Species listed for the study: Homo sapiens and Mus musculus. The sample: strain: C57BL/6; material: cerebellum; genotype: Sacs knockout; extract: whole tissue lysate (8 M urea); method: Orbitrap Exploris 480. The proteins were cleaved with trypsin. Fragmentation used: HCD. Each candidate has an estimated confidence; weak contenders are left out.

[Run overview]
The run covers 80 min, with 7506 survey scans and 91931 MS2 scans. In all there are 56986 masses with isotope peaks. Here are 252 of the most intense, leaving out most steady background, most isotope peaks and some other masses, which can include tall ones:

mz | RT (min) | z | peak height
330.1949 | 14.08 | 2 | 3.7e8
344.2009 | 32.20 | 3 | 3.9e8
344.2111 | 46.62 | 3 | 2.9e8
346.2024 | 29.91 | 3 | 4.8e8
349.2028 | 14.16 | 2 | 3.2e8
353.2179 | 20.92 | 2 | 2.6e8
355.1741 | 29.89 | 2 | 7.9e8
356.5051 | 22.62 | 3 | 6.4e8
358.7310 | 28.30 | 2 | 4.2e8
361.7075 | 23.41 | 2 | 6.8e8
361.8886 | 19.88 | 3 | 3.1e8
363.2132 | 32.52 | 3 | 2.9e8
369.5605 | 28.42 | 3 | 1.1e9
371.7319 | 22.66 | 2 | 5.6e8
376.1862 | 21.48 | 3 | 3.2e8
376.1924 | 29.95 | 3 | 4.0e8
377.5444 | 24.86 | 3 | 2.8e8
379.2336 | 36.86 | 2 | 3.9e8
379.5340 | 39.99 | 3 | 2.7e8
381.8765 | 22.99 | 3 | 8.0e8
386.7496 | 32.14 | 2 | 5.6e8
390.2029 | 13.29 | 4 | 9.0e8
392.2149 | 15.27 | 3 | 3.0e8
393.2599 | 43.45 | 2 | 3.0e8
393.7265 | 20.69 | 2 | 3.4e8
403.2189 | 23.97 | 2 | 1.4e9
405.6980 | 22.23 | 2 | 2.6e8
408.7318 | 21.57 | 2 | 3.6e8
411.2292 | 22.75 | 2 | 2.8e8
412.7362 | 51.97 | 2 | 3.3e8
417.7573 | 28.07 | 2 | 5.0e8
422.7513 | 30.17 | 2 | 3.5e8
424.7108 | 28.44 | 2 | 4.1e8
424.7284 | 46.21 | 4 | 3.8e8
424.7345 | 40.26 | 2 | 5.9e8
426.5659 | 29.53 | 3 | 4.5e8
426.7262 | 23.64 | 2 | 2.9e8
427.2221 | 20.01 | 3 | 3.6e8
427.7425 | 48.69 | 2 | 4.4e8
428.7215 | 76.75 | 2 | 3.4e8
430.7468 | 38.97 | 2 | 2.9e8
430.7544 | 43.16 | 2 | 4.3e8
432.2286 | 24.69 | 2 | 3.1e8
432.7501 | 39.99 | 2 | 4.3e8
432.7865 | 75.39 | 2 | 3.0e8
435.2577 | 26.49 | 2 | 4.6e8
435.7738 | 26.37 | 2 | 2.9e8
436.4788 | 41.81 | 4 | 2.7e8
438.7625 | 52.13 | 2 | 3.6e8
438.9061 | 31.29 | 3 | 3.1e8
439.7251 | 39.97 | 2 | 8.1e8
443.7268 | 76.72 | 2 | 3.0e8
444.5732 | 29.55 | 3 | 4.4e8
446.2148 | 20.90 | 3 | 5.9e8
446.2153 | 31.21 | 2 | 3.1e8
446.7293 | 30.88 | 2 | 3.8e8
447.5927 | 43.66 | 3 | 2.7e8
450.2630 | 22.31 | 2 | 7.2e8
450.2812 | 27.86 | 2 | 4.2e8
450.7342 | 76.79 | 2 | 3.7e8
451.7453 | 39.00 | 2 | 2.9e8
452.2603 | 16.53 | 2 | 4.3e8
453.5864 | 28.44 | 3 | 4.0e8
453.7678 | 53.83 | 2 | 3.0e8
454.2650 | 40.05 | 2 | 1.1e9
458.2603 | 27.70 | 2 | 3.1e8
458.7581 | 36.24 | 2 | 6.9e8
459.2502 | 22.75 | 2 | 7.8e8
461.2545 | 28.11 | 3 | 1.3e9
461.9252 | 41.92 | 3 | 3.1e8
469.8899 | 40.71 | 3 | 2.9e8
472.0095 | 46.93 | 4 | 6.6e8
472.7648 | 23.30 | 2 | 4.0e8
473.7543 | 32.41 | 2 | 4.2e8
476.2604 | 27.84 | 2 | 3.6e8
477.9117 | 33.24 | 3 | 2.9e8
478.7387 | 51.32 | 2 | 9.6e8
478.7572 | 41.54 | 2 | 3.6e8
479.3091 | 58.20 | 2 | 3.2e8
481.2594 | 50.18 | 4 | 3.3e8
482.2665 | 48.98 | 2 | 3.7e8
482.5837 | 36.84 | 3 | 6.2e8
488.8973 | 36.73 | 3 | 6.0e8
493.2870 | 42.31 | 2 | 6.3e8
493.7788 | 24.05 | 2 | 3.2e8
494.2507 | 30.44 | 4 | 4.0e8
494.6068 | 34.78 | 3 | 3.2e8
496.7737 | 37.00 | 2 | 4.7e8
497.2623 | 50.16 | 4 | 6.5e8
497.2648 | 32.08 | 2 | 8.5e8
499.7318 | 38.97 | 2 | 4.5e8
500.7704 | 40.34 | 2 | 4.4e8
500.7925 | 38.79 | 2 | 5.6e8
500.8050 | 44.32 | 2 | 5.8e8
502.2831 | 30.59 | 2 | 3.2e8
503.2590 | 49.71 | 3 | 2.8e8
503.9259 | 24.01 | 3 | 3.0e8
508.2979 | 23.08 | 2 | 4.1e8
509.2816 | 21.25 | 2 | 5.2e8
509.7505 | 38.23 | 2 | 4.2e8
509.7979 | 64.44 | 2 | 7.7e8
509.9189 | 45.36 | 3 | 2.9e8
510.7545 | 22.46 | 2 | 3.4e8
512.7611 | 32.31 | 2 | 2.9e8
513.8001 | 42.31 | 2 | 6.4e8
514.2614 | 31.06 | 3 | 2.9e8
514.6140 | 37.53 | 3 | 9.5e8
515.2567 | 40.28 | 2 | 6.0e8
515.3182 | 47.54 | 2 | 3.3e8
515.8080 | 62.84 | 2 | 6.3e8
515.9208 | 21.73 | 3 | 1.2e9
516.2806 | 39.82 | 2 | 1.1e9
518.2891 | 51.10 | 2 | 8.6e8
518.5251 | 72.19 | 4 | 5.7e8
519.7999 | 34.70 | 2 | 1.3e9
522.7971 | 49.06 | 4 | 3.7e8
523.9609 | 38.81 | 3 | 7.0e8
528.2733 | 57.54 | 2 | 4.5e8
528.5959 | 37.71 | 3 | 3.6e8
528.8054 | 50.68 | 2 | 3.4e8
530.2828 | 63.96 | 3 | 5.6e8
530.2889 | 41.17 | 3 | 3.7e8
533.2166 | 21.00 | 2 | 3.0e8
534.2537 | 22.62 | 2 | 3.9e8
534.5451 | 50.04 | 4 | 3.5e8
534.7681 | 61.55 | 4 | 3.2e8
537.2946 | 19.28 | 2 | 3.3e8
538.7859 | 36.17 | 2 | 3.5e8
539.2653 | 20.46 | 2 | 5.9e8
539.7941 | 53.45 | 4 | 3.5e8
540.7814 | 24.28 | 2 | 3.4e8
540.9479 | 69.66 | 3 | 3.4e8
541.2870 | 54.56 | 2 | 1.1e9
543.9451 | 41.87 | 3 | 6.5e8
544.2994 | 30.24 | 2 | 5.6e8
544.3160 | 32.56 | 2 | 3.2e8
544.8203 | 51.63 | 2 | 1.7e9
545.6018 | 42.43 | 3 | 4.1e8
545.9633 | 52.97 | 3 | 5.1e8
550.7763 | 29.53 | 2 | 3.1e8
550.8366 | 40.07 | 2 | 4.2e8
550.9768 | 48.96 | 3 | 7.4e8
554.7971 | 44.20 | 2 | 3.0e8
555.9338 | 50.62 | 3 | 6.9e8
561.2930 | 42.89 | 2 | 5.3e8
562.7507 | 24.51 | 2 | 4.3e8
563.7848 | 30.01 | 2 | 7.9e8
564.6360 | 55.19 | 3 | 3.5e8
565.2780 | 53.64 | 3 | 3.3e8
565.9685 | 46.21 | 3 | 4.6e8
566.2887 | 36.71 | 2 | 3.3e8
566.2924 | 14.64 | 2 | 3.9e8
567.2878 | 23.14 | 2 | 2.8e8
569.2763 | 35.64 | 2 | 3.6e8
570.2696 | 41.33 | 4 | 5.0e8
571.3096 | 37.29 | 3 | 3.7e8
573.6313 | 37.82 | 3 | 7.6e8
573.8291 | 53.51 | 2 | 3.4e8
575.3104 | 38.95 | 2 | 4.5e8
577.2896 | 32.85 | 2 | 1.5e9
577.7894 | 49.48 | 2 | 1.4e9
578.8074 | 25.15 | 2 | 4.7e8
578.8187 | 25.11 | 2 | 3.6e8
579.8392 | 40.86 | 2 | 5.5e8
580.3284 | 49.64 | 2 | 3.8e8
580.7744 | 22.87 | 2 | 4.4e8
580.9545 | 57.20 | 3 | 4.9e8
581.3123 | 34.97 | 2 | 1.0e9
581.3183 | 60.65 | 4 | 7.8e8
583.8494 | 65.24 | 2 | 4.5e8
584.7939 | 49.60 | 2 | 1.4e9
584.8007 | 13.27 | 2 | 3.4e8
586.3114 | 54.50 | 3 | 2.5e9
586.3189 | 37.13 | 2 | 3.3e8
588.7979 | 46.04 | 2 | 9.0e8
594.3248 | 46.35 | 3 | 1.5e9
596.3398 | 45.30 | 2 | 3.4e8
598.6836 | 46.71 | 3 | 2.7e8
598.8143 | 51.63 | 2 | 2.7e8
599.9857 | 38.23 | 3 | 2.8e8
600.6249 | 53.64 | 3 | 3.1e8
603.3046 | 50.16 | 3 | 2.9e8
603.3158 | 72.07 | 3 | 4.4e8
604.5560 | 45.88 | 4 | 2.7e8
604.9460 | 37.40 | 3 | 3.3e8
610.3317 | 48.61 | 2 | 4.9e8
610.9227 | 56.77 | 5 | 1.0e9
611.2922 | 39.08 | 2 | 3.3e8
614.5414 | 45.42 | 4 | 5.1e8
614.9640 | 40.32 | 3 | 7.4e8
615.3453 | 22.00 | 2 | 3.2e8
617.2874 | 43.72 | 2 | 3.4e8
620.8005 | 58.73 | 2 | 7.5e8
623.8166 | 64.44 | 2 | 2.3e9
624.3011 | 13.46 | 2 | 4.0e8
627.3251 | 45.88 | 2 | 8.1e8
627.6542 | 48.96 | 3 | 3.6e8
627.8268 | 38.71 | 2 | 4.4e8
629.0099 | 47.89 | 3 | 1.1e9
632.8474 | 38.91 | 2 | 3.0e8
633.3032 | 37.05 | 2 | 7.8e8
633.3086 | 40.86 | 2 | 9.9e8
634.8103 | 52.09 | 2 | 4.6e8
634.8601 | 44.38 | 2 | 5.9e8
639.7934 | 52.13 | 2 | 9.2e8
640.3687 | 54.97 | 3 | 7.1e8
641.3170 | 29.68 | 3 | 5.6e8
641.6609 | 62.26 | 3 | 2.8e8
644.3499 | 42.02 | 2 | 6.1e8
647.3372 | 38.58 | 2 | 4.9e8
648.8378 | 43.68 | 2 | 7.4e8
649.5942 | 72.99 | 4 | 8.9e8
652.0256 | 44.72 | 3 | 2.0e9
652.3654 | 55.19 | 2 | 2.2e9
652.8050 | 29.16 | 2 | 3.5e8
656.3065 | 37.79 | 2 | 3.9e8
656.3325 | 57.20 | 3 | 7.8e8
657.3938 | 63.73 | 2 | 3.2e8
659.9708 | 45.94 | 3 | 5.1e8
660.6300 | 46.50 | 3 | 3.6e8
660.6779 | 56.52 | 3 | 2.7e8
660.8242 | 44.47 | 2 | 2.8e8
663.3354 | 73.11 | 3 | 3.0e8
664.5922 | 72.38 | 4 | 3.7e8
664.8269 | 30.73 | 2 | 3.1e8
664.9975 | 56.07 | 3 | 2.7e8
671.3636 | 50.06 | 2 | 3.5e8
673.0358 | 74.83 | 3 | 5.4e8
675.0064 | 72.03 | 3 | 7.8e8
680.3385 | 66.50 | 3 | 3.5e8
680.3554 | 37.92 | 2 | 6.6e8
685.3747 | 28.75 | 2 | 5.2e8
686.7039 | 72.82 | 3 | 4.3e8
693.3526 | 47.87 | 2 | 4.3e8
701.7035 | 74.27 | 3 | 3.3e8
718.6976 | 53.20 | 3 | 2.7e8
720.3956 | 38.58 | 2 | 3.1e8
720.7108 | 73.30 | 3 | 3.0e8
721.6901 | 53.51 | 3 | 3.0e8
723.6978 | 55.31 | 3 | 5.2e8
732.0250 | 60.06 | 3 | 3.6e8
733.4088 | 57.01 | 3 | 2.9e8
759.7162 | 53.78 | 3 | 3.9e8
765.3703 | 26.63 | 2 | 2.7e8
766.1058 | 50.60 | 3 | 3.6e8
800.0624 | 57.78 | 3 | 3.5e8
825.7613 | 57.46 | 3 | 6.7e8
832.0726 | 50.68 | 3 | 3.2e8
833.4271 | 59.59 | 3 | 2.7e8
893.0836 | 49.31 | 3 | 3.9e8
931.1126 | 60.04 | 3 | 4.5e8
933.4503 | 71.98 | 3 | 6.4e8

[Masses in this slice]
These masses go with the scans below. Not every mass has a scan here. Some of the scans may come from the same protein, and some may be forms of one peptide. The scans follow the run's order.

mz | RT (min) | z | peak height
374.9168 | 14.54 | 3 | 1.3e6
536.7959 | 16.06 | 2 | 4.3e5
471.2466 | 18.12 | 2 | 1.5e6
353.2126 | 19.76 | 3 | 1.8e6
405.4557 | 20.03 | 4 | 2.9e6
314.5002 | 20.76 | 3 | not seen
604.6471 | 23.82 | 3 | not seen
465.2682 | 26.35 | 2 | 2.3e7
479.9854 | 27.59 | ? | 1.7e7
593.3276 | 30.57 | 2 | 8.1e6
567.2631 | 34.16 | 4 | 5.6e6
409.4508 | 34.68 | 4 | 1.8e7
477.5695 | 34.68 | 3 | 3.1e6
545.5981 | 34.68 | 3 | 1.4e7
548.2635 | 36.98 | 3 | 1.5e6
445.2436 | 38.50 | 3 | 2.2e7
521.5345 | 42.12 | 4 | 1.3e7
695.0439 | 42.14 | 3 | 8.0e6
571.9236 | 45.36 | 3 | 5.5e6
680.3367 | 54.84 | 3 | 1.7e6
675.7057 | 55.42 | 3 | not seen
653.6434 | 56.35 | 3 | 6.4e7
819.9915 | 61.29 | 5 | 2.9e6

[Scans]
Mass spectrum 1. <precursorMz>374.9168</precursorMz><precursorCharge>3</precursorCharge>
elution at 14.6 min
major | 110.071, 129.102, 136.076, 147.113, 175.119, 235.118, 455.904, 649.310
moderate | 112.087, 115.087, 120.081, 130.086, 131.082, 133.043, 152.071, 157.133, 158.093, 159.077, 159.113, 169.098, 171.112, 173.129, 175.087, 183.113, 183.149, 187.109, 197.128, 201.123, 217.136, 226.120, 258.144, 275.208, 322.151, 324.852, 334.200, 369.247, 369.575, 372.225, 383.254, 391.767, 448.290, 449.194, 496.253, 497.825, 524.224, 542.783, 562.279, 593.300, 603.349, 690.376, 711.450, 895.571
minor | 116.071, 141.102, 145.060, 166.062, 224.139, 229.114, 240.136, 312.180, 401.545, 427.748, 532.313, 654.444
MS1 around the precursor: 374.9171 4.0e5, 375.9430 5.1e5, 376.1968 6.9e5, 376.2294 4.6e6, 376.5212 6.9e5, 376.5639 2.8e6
Candidate: KVAIIRTPPK (99%)
Protein: Microtubule-associated protein 2 (Map2, P20357)
Peak identities: {"112.09": "imm(R-17)", "129.10": "y1-18", "130.09": "y1-17", "141.10": "b3-18(2+)", "147.11": "y1", "171.11": "y3(2+)", "383.25": "b7-17(2+)", "391.77": "b7(2+)", "448.29": "y8(2+)", "497.83": "y9(2+)", "711.45": "y6", "895.57": "y8"}

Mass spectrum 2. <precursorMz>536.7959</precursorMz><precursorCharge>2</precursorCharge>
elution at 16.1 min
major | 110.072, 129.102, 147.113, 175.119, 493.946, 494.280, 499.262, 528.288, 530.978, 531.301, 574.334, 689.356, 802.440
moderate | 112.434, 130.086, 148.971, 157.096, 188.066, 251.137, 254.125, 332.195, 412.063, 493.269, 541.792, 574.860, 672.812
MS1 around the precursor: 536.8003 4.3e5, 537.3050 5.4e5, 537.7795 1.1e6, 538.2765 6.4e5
Candidate: NRIDIANTR (99%)
Protein: Synaptosomal-associated protein 23 (Snap23, O09044)
Peak identities: {"175.12": "y1", "254.13": "b2-17", "499.26": "b4", "528.29": "p-17(2+)", "574.33": "y5", "689.36": "y6", "802.44": "y7"}

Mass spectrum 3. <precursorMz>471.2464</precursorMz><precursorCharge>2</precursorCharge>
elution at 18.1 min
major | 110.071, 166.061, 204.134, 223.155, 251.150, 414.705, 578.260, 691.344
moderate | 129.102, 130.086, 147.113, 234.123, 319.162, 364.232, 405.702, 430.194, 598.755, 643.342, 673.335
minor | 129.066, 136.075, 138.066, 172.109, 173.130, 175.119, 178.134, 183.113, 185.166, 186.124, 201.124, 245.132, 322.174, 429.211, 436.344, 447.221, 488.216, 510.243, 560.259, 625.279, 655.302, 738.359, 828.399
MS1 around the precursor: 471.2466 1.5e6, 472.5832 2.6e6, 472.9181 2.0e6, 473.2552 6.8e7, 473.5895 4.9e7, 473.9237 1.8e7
Candidate: LHIGMENK (90%)
Protein: Unconventional myosin-Va (Myo5a, Q99104)
Peak identities: {"110.07": "imm(H)", "129.10": "y1-18", "130.09": "y1-17", "147.11": "y1", "223.16": "a2", "251.15": "b2", "364.23": "b3", "405.70": "y7-18(2+)", "414.71": "y7(2+)", "578.26": "y5", "673.34": "y6-18", "691.34": "y6", "828.40": "y7"}

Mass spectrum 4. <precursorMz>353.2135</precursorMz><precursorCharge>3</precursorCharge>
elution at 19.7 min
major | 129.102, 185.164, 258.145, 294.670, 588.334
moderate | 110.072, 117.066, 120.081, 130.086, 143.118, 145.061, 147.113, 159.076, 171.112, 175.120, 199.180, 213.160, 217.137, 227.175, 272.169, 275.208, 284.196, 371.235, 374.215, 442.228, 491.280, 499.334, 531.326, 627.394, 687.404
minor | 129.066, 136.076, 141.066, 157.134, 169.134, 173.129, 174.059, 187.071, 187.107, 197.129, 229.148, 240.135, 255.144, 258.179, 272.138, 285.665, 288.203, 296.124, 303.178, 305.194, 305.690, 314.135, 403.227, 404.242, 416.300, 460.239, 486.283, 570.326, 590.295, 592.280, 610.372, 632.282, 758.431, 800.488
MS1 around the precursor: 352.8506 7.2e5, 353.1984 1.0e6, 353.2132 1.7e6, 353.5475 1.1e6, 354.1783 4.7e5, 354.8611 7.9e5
Candidate: SGILVPSEKK (99%)
Protein: Microtubule-associated protein 2 (Map2, P20357)
Peak identities: {"117.07": "a2", "129.10": "y1-18", "130.09": "y1-17", "143.12": "int GI-28", "145.06": "b2", "147.11": "y1", "169.13": "int VP-28", "171.11": "int GI", "185.16": "int LV-28", "197.13": "int VP", "199.18": "int IL-28", "213.16": "int LV", "227.18": "int IL", "240.14": "b3-18", "258.15": "b3", "258.18": "y2-17", "275.21": "y2", "284.20": "int GIL", "285.67": "y5-18(2+)", "294.67": "y5(2+)", "296.12": "int PSE-18", "305.19": "y8(3+)", "314.14": "int PSE", "442.23": "int PSEK", "491.28": "y4", "570.33": "y5-18", "588.33": "y5", "687.40": "y6", "800.49": "y7"}

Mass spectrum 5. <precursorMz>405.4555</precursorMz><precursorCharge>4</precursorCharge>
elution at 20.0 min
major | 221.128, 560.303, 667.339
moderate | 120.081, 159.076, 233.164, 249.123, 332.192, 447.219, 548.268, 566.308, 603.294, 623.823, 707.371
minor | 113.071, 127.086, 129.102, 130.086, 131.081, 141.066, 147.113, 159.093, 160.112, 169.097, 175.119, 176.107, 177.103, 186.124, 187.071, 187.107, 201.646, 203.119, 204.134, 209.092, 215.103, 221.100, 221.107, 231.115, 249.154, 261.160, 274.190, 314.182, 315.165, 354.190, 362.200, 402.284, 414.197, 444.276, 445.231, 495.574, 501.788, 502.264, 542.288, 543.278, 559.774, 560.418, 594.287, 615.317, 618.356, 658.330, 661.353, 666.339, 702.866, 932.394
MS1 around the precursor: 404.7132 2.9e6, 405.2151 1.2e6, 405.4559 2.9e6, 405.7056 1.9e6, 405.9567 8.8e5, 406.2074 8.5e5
Candidate: VDASDEDRISEVRK (99%)
Protein: Synaptojanin-1 (Synj1, Q8CHC4)
Peak identities: {"129.10": "y1-18", "130.09": "y1-17", "147.11": "y1", "187.11": "a2", "201.65": "y3(2+)", "215.10": "b2", "402.28": "y3", "444.28": "y7(2+)", "445.23": "y11(3+)", "501.79": "y8(2+)", "566.31": "y9(2+)", "615.32": "y10-17(2+)", "618.36": "y5", "623.82": "y10(2+)", "658.33": "y11-18(2+)", "667.34": "y11(2+)", "702.87": "y12(2+)"}

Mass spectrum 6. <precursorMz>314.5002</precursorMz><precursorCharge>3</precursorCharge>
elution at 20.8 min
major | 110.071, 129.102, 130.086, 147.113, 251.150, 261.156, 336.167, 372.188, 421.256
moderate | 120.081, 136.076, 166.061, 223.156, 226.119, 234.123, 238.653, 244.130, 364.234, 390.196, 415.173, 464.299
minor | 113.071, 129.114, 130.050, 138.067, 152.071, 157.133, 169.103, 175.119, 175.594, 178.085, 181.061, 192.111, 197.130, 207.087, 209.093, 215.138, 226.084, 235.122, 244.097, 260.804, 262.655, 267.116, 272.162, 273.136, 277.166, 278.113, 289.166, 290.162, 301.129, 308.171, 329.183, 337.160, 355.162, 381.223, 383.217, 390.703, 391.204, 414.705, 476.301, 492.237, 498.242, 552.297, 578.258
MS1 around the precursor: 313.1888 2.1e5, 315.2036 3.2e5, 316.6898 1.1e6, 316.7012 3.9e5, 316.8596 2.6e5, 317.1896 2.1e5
Same neutral mass as scan 3, in a different charge state, but 3 min later. Recurring here: scan 3's b2, b3, y1, y5 and y7(2+).
Candidate: LHIGMENK (99%)
Protein: Unconventional myosin-Va (Myo5a, Q99104)
Peak identities: {"110.07": "imm(H)", "129.10": "y1-18", "130.09": "y1-17", "147.11": "y1", "223.16": "a2", "244.13": "y2-17", "251.15": "b2", "261.16": "y2", "308.17": "int HIG", "364.23": "b3", "372.19": "y3-18", "390.20": "y3", "414.71": "y7(2+)", "421.26": "b4", "552.30": "b5", "578.26": "y5"}

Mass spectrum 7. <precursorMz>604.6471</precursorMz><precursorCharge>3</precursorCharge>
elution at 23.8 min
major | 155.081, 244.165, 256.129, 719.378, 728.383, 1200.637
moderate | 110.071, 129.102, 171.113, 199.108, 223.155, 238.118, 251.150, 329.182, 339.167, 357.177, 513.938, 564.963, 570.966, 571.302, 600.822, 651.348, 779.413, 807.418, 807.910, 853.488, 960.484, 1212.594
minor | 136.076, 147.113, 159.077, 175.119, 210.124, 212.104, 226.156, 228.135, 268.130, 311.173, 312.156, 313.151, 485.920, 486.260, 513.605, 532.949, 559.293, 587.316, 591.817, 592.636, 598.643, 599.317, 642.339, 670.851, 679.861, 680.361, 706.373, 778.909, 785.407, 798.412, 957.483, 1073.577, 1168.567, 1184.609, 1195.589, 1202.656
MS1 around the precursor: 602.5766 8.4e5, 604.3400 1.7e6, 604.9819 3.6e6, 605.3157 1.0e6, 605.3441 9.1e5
Candidate: TPGTPGTPSYPRTPGTPK (99%)
Protein: Microtubule-associated protein 2 (Map2, P20357)
Peak identities: {"129.10": "y1-18", "136.08": "imm(Y)", "147.11": "y1", "155.08": "int PG", "159.08": "int GT", "171.11": "a2", "199.11": "b2", "226.16": "y2-18", "228.14": "a3", "238.12": "b3-18", "244.17": "y2", "256.13": "b3", "313.15": "int GTPG", "329.18": "a4", "339.17": "b4-18", "357.18": "b4", "570.97": "y17(3+)", "571.30": "y17(3+) 13C", "591.82": "y11-18(2+)", "598.64": "p-18(3+)", "600.82": "y11(2+)", "642.34": "y12-18(2+)", "651.35": "y12(2+)", "670.85": "y13-18(2+)", "679.86": "y13(2+)", "680.36": "y13(2+) 13C", "719.38": "y14-18(2+)", "728.38": "y14(2+)", "778.91": "y15(2+)", "779.41": "y15(2+) 13C", "798.41": "y16-18(2+)", "807.42": "y16(2+)", "853.49": "y8", "1184.61": "a12", "1200.64": "y11", "1212.59": "b12"}

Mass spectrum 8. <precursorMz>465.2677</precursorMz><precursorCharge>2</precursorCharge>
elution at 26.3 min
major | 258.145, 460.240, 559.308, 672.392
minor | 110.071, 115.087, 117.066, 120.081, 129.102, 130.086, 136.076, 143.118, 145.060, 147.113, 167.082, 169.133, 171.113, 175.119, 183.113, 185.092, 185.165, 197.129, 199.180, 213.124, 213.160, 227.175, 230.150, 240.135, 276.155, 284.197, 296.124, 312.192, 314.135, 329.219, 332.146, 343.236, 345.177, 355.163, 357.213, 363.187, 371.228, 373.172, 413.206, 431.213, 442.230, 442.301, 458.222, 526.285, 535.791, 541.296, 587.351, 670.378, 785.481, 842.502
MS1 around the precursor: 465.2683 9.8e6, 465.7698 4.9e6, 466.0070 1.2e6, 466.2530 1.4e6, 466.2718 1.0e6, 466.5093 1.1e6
Against scan 4, the neutral mass is about 128.10 Da lighter. Recurring here: that scan's b2, b3 and y1. Shifted by that mass: that scan's y4 to 363.19 (y3 here), y5 to 460.24 (y4 here), y6 to 559.31 (y5 here), y7 to 672.39 (y6 here).
Candidate: SGILVPSEK (99%)
Protein: Microtubule-associated protein 2 (Map2, P20357)
Peak identities: {"117.07": "a2", "129.10": "y1-18", "130.09": "y1-17", "143.12": "int GI-28", "145.06": "b2", "147.11": "y1", "167.08": "int PS-18", "169.13": "int VP-28", "171.11": "int GI", "185.09": "int PS", "185.17": "int LV-28", "197.13": "int VP", "199.18": "int IL-28", "213.16": "int LV", "227.18": "int IL", "230.15": "a3", "240.14": "b3-18", "258.15": "b3", "276.16": "y2", "284.20": "int GIL", "296.12": "int PSE-18", "314.14": "int PSE", "343.24": "a4", "345.18": "y3-18", "363.19": "y3", "371.23": "b4", "442.23": "y4-18", "460.24": "y4", "541.30": "y5-18", "559.31": "y5", "672.39": "y6", "785.48": "y7", "842.50": "y8"}

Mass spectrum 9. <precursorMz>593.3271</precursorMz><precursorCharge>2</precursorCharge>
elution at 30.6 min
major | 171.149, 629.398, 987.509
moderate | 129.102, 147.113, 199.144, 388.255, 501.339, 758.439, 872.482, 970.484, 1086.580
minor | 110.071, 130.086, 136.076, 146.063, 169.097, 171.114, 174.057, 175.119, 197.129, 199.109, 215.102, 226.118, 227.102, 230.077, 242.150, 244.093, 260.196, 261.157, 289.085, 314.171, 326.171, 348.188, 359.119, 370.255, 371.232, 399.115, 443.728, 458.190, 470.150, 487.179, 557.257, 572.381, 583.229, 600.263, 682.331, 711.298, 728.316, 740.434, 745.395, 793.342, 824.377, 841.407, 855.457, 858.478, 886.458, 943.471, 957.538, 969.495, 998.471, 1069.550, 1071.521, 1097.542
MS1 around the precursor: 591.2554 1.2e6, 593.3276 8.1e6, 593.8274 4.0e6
Candidate: VVDNEGALQLK (99%)
Protein: WD repeat-containing protein 13 (Wdr13, Q91V09)
Peak identities: {"129.10": "y1-18", "130.09": "y1-17", "147.11": "y1", "171.15": "a2", "199.14": "b2", "215.10": "int VD", "230.08": "int DN", "242.15": "int LQ", "244.09": "int NE", "260.20": "y2", "314.17": "b3", "359.12": "int DNE", "371.23": "y3-17", "388.26": "y3", "458.19": "int VDNE", "501.34": "y4", "557.26": "b5", "572.38": "y5", "629.40": "y6", "740.43": "y7-18", "758.44": "y7", "855.46": "y8-17", "872.48": "y8", "969.50": "y9-18", "970.48": "y9-17", "987.51": "y9", "1069.55": "y10-17", "1086.58": "y10"}

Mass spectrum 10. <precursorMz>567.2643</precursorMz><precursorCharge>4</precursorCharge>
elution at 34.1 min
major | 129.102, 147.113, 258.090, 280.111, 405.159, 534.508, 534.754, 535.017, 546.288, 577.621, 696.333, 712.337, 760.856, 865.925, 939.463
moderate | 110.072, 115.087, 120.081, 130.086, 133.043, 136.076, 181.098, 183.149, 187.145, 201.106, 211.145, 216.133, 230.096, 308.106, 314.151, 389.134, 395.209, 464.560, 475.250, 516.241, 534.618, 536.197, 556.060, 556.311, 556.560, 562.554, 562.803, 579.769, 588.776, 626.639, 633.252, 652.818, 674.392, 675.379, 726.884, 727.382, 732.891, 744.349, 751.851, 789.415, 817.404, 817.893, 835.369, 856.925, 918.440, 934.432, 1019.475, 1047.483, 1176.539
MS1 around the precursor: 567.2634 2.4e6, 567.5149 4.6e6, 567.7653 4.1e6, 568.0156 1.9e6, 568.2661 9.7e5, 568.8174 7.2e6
Candidate: MPC[Carbamidomethyl]FPIESKEEEDKAEQAK (99%)
Protein: Microtubule-associated protein 2 (Map2, P20357)
Peak identities: {"120.08": "imm(F)", "129.10": "y1-18", "130.09": "y1-17", "133.04": "imm(C(cam))", "147.11": "y1", "183.15": "int PI-28", "201.11": "a2", "211.15": "int PI", "216.13": "int SK", "230.10": "int PC[Carbamidomethyl]-28", "258.09": "int PC[Carbamidomethyl]", "280.11": "int C[Carbamidomethyl]F-28", "308.11": "int C[Carbamidomethyl]F", "389.13": "b3", "395.21": "y7(2+)", "405.16": "int PC[Carbamidomethyl]F", "464.56": "y12(3+)", "475.25": "y4", "534.51": "y18(4+)", "534.75": "y18(4+) 13C", "536.20": "b4", "546.29": "y5", "577.62": "y15(3+)", "579.77": "y10-18(2+)", "588.78": "y10(2+)", "626.64": "y16(3+)", "633.25": "b5", "652.82": "y11(2+)", "674.39": "y6", "696.33": "y12(2+)", "712.34": "y18(3+)", "751.85": "y13-18(2+)", "760.86": "y13(2+)", "789.42": "y7", "817.40": "y14(2+)", "856.93": "y15-18(2+)", "865.93": "y15(2+)", "918.44": "y8", "939.46": "y16(2+)", "1019.48": "y17(2+)", "1047.48": "y9", "1176.54": "y10"}

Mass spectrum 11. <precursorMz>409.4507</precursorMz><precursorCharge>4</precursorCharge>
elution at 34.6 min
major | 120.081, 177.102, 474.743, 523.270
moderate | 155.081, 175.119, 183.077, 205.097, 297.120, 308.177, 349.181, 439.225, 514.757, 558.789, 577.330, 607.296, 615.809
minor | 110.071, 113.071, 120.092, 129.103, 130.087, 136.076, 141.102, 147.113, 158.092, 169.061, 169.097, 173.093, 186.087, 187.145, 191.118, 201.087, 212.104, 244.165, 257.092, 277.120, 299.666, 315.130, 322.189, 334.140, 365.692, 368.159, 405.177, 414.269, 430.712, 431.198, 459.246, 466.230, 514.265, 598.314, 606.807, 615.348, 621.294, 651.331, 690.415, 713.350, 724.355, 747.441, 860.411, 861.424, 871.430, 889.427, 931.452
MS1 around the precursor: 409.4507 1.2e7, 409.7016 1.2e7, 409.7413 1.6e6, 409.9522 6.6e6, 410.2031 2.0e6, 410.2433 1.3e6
Candidate: GFEANAPAFDRHFR (99%)
Protein: Synaptojanin-1 (Synj1, Q8CHC4)
Peak identities: {"110.07": "imm(H)", "120.08": "imm(F)", "141.10": "int AP-28", "158.09": "y1-17", "169.10": "int AP", "173.09": "int EA-28", "175.12": "y1", "177.10": "a2", "183.08": "int EA-18", "186.09": "int AN", "201.09": "int EA", "205.10": "b2", "277.12": "int FE", "297.12": "int EAN-18", "299.67": "y4-17(2+)", "308.18": "y4(2+)", "315.13": "int EAN", "322.19": "y2", "334.14": "b3", "349.18": "y8(3+)", "365.69": "y5(2+)", "405.18": "b4", "430.71": "y6-17(2+)", "439.23": "y6(2+)", "459.25": "y3", "466.23": "y7-17(2+)", "474.74": "y7(2+)", "514.27": "y8-18(2+)", "514.76": "y8-17(2+)", "523.27": "y8(2+)", "558.79": "y9(2+)", "606.81": "y10-18(2+)", "607.30": "y10-17(2+)", "615.35": "y4", "615.81": "y10(2+)", "651.33": "y11(2+)", "713.35": "y5-17", "724.36": "int PAFDRH", "860.41": "y6-17", "931.45": "y7-17"}

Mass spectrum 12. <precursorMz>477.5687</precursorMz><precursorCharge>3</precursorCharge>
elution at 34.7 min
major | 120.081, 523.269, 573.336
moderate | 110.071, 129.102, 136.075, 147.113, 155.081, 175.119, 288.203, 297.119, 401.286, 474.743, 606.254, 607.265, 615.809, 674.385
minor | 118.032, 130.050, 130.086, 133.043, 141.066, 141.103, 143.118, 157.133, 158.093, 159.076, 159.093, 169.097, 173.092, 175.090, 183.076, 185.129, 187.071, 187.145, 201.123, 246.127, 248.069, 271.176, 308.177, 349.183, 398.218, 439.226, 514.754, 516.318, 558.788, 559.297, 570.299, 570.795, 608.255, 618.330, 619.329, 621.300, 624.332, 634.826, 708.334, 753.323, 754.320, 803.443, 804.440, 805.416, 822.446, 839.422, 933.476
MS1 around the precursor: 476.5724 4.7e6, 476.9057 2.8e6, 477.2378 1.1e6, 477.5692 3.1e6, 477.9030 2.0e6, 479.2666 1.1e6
Against scan 11, the neutral mass is about 204.09 Da lighter. The two peak together, so the shorter may have broken off the longer in the ion source. Shared peaks include that scan's y1, y4(2+), y6(2+), y7(2+), y8(2+), y9(2+) and y10(2+).
Candidate: EANAPAFDRHFR (99%)
Protein: Synaptojanin-1 (Synj1, Q8CHC4)
Peak identities: {"110.07": "imm(H)", "120.08": "imm(F)", "141.10": "int AP-28", "158.09": "y1-17", "169.10": "int AP", "173.09": "a2", "175.12": "y1", "183.08": "b2-18", "297.12": "b3-18", "308.18": "y4(2+)", "439.23": "y6(2+)", "474.74": "y7(2+)", "514.75": "y8-17(2+)", "523.27": "y8(2+)", "558.79": "y9(2+)", "615.81": "y10(2+)"}

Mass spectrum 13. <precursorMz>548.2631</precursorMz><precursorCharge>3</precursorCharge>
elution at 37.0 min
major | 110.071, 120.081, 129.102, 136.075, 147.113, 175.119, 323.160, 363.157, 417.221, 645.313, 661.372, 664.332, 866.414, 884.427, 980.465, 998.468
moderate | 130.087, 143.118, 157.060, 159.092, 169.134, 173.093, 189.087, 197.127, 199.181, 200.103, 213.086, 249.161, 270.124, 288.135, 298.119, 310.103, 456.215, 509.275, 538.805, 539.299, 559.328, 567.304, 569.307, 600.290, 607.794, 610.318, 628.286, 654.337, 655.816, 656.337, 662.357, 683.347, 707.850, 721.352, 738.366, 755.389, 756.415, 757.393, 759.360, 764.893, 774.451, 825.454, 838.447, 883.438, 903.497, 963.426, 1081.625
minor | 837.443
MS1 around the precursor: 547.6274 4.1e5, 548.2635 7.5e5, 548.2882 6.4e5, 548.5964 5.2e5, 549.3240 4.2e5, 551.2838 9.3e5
Candidate: EWLRSPDNPMNQR (99%)
Protein: Coiled-coil domain-containing protein 124 (Ccdc124, Q9D8X2)
Peak identities: {"159.09": "imm(W)", "175.12": "y1", "213.09": "int PD", "288.14": "a2", "298.12": "b2-18", "323.16": "y5(2+)", "417.22": "y3", "567.30": "b4-18", "607.79": "y10(2+)", "628.29": "y5-17", "645.31": "y5", "654.34": "b5-18", "655.82": "y11-17(2+)", "664.33": "y11(2+)", "759.36": "y6", "866.41": "b7-18", "884.43": "b7", "980.47": "b8-18", "998.47": "b8"}

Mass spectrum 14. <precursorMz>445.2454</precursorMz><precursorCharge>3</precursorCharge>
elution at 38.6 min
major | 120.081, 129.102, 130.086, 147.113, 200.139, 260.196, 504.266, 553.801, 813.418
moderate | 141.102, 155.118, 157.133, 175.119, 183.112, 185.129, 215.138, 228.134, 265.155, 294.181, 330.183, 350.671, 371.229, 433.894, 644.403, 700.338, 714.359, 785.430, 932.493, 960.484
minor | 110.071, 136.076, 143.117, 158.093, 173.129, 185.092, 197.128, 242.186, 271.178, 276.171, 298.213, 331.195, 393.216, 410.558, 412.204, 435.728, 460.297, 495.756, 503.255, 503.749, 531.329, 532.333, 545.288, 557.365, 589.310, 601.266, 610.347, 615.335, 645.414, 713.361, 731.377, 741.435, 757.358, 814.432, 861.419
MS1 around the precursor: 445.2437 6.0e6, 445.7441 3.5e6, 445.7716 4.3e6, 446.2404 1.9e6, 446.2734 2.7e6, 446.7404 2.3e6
Candidate: NIVDRTNNLFK (99%)
Protein: Transcription initiation factor IIB (Gtf2b, P62915)
Peak identities: {"120.08": "imm(F)", "129.10": "y1-18", "130.09": "y1-17", "147.11": "y1", "200.14": "a2", "228.13": "b2", "276.17": "y2-18", "294.18": "y2", "495.76": "y8-17(2+)", "504.27": "y8(2+)", "545.29": "y9-17(2+)", "553.80": "y9(2+)", "610.35": "y10(2+)", "785.43": "a7", "813.42": "b7"}

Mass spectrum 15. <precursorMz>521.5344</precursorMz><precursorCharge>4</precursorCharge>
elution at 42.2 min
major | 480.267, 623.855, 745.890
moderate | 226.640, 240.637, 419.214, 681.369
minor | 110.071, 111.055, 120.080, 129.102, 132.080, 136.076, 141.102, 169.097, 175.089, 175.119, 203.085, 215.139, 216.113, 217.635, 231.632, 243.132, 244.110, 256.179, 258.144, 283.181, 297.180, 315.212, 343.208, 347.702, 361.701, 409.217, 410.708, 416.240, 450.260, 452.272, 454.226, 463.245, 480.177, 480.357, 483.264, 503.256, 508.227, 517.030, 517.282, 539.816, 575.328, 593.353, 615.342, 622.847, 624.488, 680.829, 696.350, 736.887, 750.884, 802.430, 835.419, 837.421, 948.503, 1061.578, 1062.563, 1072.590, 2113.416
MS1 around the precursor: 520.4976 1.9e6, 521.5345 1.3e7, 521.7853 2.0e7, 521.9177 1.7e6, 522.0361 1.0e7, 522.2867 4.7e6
Candidate: RVSHIEDPALIRWTYAR (99%)
Protein: NADH dehydrogenase [ubiquinone] 1 beta subcomplex subunit 4 (Ndufb4, Q9CQC7)
Peak identities: {"110.07": "imm(H)", "120.08": "b2-17(2+)", "136.08": "imm(Y)", "141.10": "int PA-28", "169.10": "int PA", "175.12": "y1", "215.14": "int IE-28", "231.63": "b4-18(2+)", "240.64": "b4(2+)", "243.13": "int IE", "256.18": "b2", "297.18": "b5(2+)", "315.21": "a3", "343.21": "b3", "361.70": "b6(2+)", "409.22": "y3", "416.24": "y10(3+)", "419.21": "b7(2+)", "452.27": "a4", "463.25": "b4-17", "480.27": "b4", "483.26": "y7(2+)", "503.26": "b9(2+)", "517.03": "p-18(4+)", "517.28": "p-17(4+)", "539.82": "y8(2+)", "575.33": "y9(2+)", "593.35": "b5", "615.34": "y10-17(2+)", "623.86": "y10(2+)", "681.37": "y11(2+)", "696.35": "y5", "736.89": "y12-18(2+)", "745.89": "y12(2+)", "802.43": "y13(2+)", "835.42": "y6-17", "837.42": "b7", "948.50": "y7-17", "1061.58": "y8-17"}

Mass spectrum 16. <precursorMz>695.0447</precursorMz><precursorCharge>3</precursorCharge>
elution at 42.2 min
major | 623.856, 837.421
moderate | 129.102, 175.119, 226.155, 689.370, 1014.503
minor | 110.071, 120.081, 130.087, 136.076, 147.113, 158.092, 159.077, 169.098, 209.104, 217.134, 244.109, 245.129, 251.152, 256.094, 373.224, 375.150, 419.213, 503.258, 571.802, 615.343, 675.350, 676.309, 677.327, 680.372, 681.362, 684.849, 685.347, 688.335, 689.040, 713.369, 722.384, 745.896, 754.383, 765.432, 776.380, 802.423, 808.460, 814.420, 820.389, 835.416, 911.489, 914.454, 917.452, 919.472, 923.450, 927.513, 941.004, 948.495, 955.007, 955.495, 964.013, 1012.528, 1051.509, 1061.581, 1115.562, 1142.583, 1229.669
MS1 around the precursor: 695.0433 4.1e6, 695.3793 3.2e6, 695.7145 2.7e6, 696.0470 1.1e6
Same neutral mass as scan 15, in a different charge state and at about the same time. Shared peaks include scan 15's b7, b7(2+), b9(2+), y1, y10(2+), y11(2+), y12(2+) and y13(2+).
Candidate: RVSHIEDPALIRWTYAR (99%)
Protein: NADH dehydrogenase [ubiquinone] 1 beta subcomplex subunit 4 (Ndufb4, Q9CQC7)
Peak identities: {"110.07": "imm(H)", "120.08": "b2-17(2+)", "136.08": "imm(Y)", "158.09": "y1-17", "169.10": "int PA", "175.12": "y1", "251.15": "int HI", "419.21": "b7(2+)", "503.26": "b9(2+)", "615.34": "y10-17(2+)", "623.86": "y10(2+)", "681.36": "y11(2+)", "689.04": "p-18(3+)", "689.37": "p-17(3+)", "722.38": "b6", "745.90": "y12(2+)", "802.42": "y13(2+)", "820.39": "b7-17", "835.42": "y6-17", "837.42": "b7", "917.45": "b8-17", "948.50": "y7-17", "955.01": "b16(2+)", "955.50": "y16-17(2+)", "964.01": "y16(2+)", "1061.58": "y8-17", "1229.67": "y10-17"}

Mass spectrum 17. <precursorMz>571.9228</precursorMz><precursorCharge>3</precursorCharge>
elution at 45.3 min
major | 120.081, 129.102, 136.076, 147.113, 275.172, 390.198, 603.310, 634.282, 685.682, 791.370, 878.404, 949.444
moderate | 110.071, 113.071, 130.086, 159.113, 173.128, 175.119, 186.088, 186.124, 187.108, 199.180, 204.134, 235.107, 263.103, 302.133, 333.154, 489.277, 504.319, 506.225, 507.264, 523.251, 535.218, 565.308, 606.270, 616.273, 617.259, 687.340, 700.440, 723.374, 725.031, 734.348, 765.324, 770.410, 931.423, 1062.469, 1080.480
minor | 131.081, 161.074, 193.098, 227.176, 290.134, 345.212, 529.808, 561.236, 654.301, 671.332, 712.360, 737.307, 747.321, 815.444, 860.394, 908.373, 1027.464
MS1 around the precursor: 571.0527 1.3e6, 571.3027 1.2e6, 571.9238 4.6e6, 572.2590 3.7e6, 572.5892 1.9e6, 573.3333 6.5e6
Candidate: VSDFGQMASGMNVDAGK (99%)
Protein: Microtubule-associated protein 2 (Map2, P20357)
Peak identities: {"120.08": "imm(F)", "129.10": "y1-18", "130.09": "y1-17", "147.11": "y1", "159.11": "a2", "186.09": "int GQ", "186.12": "y2-18", "187.11": "b2", "204.13": "y2", "235.11": "int DF-28", "263.10": "int DF", "275.17": "y3", "302.13": "b3", "333.15": "int FGQ", "390.20": "y4", "506.23": "b5", "603.31": "y6", "616.27": "b6-18", "617.26": "b6-17", "634.28": "b6", "734.35": "y7", "765.32": "b7", "791.37": "y8", "860.39": "y9-18", "878.40": "y9", "931.42": "y10-18", "949.44": "y10", "1062.47": "y11-18", "1080.48": "y11"}

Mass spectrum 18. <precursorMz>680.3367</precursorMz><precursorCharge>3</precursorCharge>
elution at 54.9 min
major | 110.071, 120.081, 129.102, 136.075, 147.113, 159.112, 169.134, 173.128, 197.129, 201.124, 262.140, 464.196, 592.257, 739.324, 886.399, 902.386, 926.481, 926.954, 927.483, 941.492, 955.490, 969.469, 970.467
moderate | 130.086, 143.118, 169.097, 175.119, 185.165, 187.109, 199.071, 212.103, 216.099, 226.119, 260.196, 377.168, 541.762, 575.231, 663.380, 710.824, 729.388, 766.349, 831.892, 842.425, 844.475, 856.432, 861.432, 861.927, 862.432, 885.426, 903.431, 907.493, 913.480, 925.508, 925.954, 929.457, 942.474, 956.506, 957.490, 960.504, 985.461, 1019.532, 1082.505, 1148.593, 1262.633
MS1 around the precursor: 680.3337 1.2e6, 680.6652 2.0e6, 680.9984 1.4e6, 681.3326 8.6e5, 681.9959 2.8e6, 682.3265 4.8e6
Candidate: VSEGPRP[Oxidation]FAPVFFQSDDK (35%) / VSEGP[Oxidation]RPFAPVFFQSDDK (35%)
Protein: Microtubule-associated protein 2 (Map2, P20357), if the peptide is right
Peak identities (best match): {"120.08": "imm(F)", "129.10": "y1-18", "130.09": "y1-17", "147.11": "y1", "159.11": "a2", "169.10": "b2-18", "187.11": "b2", "262.14": "y2", "377.17": "y3", "464.20": "y4", "541.76": "y9(2+)", "575.23": "y5-17", "592.26": "y5", "739.32": "y6", "862.43": "y15(2+)", "886.40": "y7", "926.95": "y16(2+)", "957.49": "b9", "970.47": "y17(2+)", "985.46": "y8", "1082.51": "y9"}

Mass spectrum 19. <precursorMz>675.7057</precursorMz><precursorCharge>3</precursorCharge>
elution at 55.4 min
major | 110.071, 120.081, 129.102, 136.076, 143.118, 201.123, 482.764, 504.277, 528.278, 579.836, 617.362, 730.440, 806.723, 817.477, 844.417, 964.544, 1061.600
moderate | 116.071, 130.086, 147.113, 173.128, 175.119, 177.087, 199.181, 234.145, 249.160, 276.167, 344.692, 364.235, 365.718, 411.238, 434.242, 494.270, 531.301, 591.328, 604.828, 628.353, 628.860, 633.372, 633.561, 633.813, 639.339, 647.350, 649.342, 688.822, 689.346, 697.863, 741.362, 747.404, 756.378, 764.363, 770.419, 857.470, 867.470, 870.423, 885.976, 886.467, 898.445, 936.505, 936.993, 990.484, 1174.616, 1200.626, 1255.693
Candidate: IYHKLDPPPFSLIVETR (90%)
Protein: Synaptojanin-1 (Synj1, Q8CHC4)
Peak identities: {"110.07": "imm(H)", "120.08": "imm(F)", "136.08": "imm(Y)", "173.13": "int SL-28", "175.12": "y1", "201.12": "int SL", "249.16": "a2", "276.17": "y2", "434.24": "b7(2+)", "482.76": "b8(2+)", "494.27": "int HKLD", "504.28": "y4", "531.30": "b9(2+)", "579.84": "y10(2+)", "604.83": "b10(2+)", "617.36": "y5", "628.35": "y11(2+)", "628.86": "y11(2+) 13C", "639.34": "b11-18(2+)", "730.44": "y6", "770.42": "b6", "817.48": "y7", "867.47": "b7", "1061.60": "y9", "1255.69": "y11"}
Probable co-eluting peptide: LHLPTAPPPLNEGESLVSR/3 at m/z 676.37, with b3 364.24, b6 633.37, y7 747.40, y9 990.48, y11 1200.63

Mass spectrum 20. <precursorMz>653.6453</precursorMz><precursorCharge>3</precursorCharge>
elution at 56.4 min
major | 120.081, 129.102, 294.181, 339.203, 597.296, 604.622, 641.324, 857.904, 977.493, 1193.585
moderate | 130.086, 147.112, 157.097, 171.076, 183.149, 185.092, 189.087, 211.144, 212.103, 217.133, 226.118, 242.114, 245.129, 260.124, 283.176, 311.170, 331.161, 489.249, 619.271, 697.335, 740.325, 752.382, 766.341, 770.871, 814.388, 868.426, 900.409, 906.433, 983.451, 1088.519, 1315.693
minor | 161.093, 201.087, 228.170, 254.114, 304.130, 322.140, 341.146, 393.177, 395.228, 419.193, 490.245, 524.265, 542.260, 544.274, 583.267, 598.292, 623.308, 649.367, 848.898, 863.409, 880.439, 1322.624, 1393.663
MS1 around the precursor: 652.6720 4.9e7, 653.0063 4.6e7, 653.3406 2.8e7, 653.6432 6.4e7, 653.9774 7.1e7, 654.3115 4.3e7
Candidate: FPSSFAEPLDKGEMEFK (99%)
Protein: Microtubule-associated protein 2 (Map2, P20357)
Peak identities: {"120.08": "imm(F)", "129.10": "y1-18", "130.09": "y1-17", "147.11": "y1", "157.10": "int PS-28", "183.15": "int PL-28", "185.09": "int PS", "201.09": "int AE", "211.14": "int PL", "217.13": "a2", "245.13": "b2", "294.18": "y2", "304.13": "int SSF-18", "322.14": "int SSF", "393.18": "int SSFA", "419.19": "b4", "597.30": "y10(2+)", "604.62": "y16(3+)", "619.27": "int PSSFAE", "697.34": "y12(2+)", "740.33": "y6", "766.34": "b7", "770.87": "y13(2+)", "814.39": "y14(2+)", "848.90": "y15-18(2+)", "857.90": "y15(2+)", "868.43": "y7", "906.43": "y16(2+)", "983.45": "y8", "1193.59": "y10", "1322.62": "y11", "1393.66": "y12"}
Probable co-eluting peptide: TSAAPGGVPLQPQDLEFTK/3 at m/z 652.67, with b2 189.09, b3 260.12, b4 331.16, y3 395.23, b7 542.26, b8 641.32, y6 752.38, y7 880.44, y8 977.49, y11 1315.69

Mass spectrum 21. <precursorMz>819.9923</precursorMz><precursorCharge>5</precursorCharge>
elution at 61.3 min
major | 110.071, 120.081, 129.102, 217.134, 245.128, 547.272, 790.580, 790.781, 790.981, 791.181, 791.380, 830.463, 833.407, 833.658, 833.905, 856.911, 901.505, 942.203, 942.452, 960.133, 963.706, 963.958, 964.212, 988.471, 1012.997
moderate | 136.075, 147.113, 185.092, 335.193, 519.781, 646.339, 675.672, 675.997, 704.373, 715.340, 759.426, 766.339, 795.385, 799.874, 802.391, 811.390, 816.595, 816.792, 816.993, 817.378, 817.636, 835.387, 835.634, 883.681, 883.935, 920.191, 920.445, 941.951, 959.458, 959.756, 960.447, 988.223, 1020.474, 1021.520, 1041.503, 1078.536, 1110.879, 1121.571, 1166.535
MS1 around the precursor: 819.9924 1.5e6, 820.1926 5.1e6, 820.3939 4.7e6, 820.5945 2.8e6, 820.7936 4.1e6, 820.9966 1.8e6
Compared with scan 20, the neutral mass is about 2137.01 Da heavier. The peaks in common include scan 20's b2, b7 and y1.
Candidate: FPSSFAEPLDKGEMEFKMPSKPGEDFEHAALVPDTSK (90%)
Protein: Microtubule-associated protein 2 (Map2, P20357)
Peak identities: {"110.07": "imm(H)", "120.08": "imm(F)", "129.10": "y1-18", "147.11": "y1", "217.13": "a2", "245.13": "b2", "335.19": "y3", "519.78": "y10(2+)", "547.27": "y5", "646.34": "y6", "675.67": "y19(3+)", "715.34": "y13(2+)", "759.43": "y7", "766.34": "b7", "790.58": "y36(5+)", "790.78": "y36(5+) 13C", "790.98": "y36(5+) 13C2", "791.18": "y36(5+) 13C3", "795.39": "b21(3+)", "799.87": "y15-17(2+)", "816.60": "p-17(5+)", "816.79": "p-17(5+) 13C", "816.99": "p-17(5+) 13C2", "830.46": "y8", "856.91": "y16(2+)", "901.51": "y9", "1013.00": "y19(2+)", "1021.52": "y10-17", "1078.54": "y20(2+)", "1110.88": "y30(3+)"}

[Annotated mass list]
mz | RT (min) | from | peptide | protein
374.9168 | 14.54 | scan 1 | KVAIIRTPPK | Map2
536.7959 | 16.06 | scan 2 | NRIDIANTR | Snap23
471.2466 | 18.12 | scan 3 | LHIGMENK | Myo5a
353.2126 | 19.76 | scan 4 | SGILVPSEKK | Map2
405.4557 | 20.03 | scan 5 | VDASDEDRISEVRK | Synj1
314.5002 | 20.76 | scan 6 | LHIGMENK | Myo5a
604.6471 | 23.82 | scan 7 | TPGTPGTPSYPRTPGTPK | Map2
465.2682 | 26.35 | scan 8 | SGILVPSEK | Map2
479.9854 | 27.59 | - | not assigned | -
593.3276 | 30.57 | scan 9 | VVDNEGALQLK | Wdr13
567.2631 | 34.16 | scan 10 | MPC[Carbamidomethyl]FPIESKEEEDKAEQAK | Map2
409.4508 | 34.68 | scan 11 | GFEANAPAFDRHFR | Synj1
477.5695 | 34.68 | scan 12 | EANAPAFDRHFR | Synj1
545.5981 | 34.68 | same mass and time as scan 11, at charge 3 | GFEANAPAFDRHFR | Synj1
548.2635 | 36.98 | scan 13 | EWLRSPDNPMNQR | Ccdc124
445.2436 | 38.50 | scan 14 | NIVDRTNNLFK | Gtf2b
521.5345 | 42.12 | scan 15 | RVSHIEDPALIRWTYAR | Ndufb4
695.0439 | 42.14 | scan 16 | RVSHIEDPALIRWTYAR | Ndufb4
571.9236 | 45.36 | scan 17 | VSDFGQMASGMNVDAGK | Map2
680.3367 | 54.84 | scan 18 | VSEGPRP[Oxidation]FAPVFFQSDDK (only a guess) | Map2, if the peptide is right
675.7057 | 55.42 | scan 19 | IYHKLDPPPFSLIVETR | Synj1
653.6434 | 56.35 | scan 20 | FPSSFAEPLDKGEMEFK | Map2
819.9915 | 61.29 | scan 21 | FPSSFAEPLDKGEMEFKMPSKPGEDFEHAALVPDTSK | Map2

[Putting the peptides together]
- Scans 1, 4, 7, 8, 10, 17, 20 and 21: 8 peptides of Microtubule-associated protein 2 (Map2, P20357). These scans cover residues 167-203, 757-775, 1056-1072 and 1617-1653 of its 1828 residues. Scan 18 may belong here too.
- Scans 5, 11, 12 and 19: 4 peptides of Synaptojanin-1 (Synj1, Q8CHC4). These scans cover residues 9-25, 108-121 and 274-287 of its 1574 residues.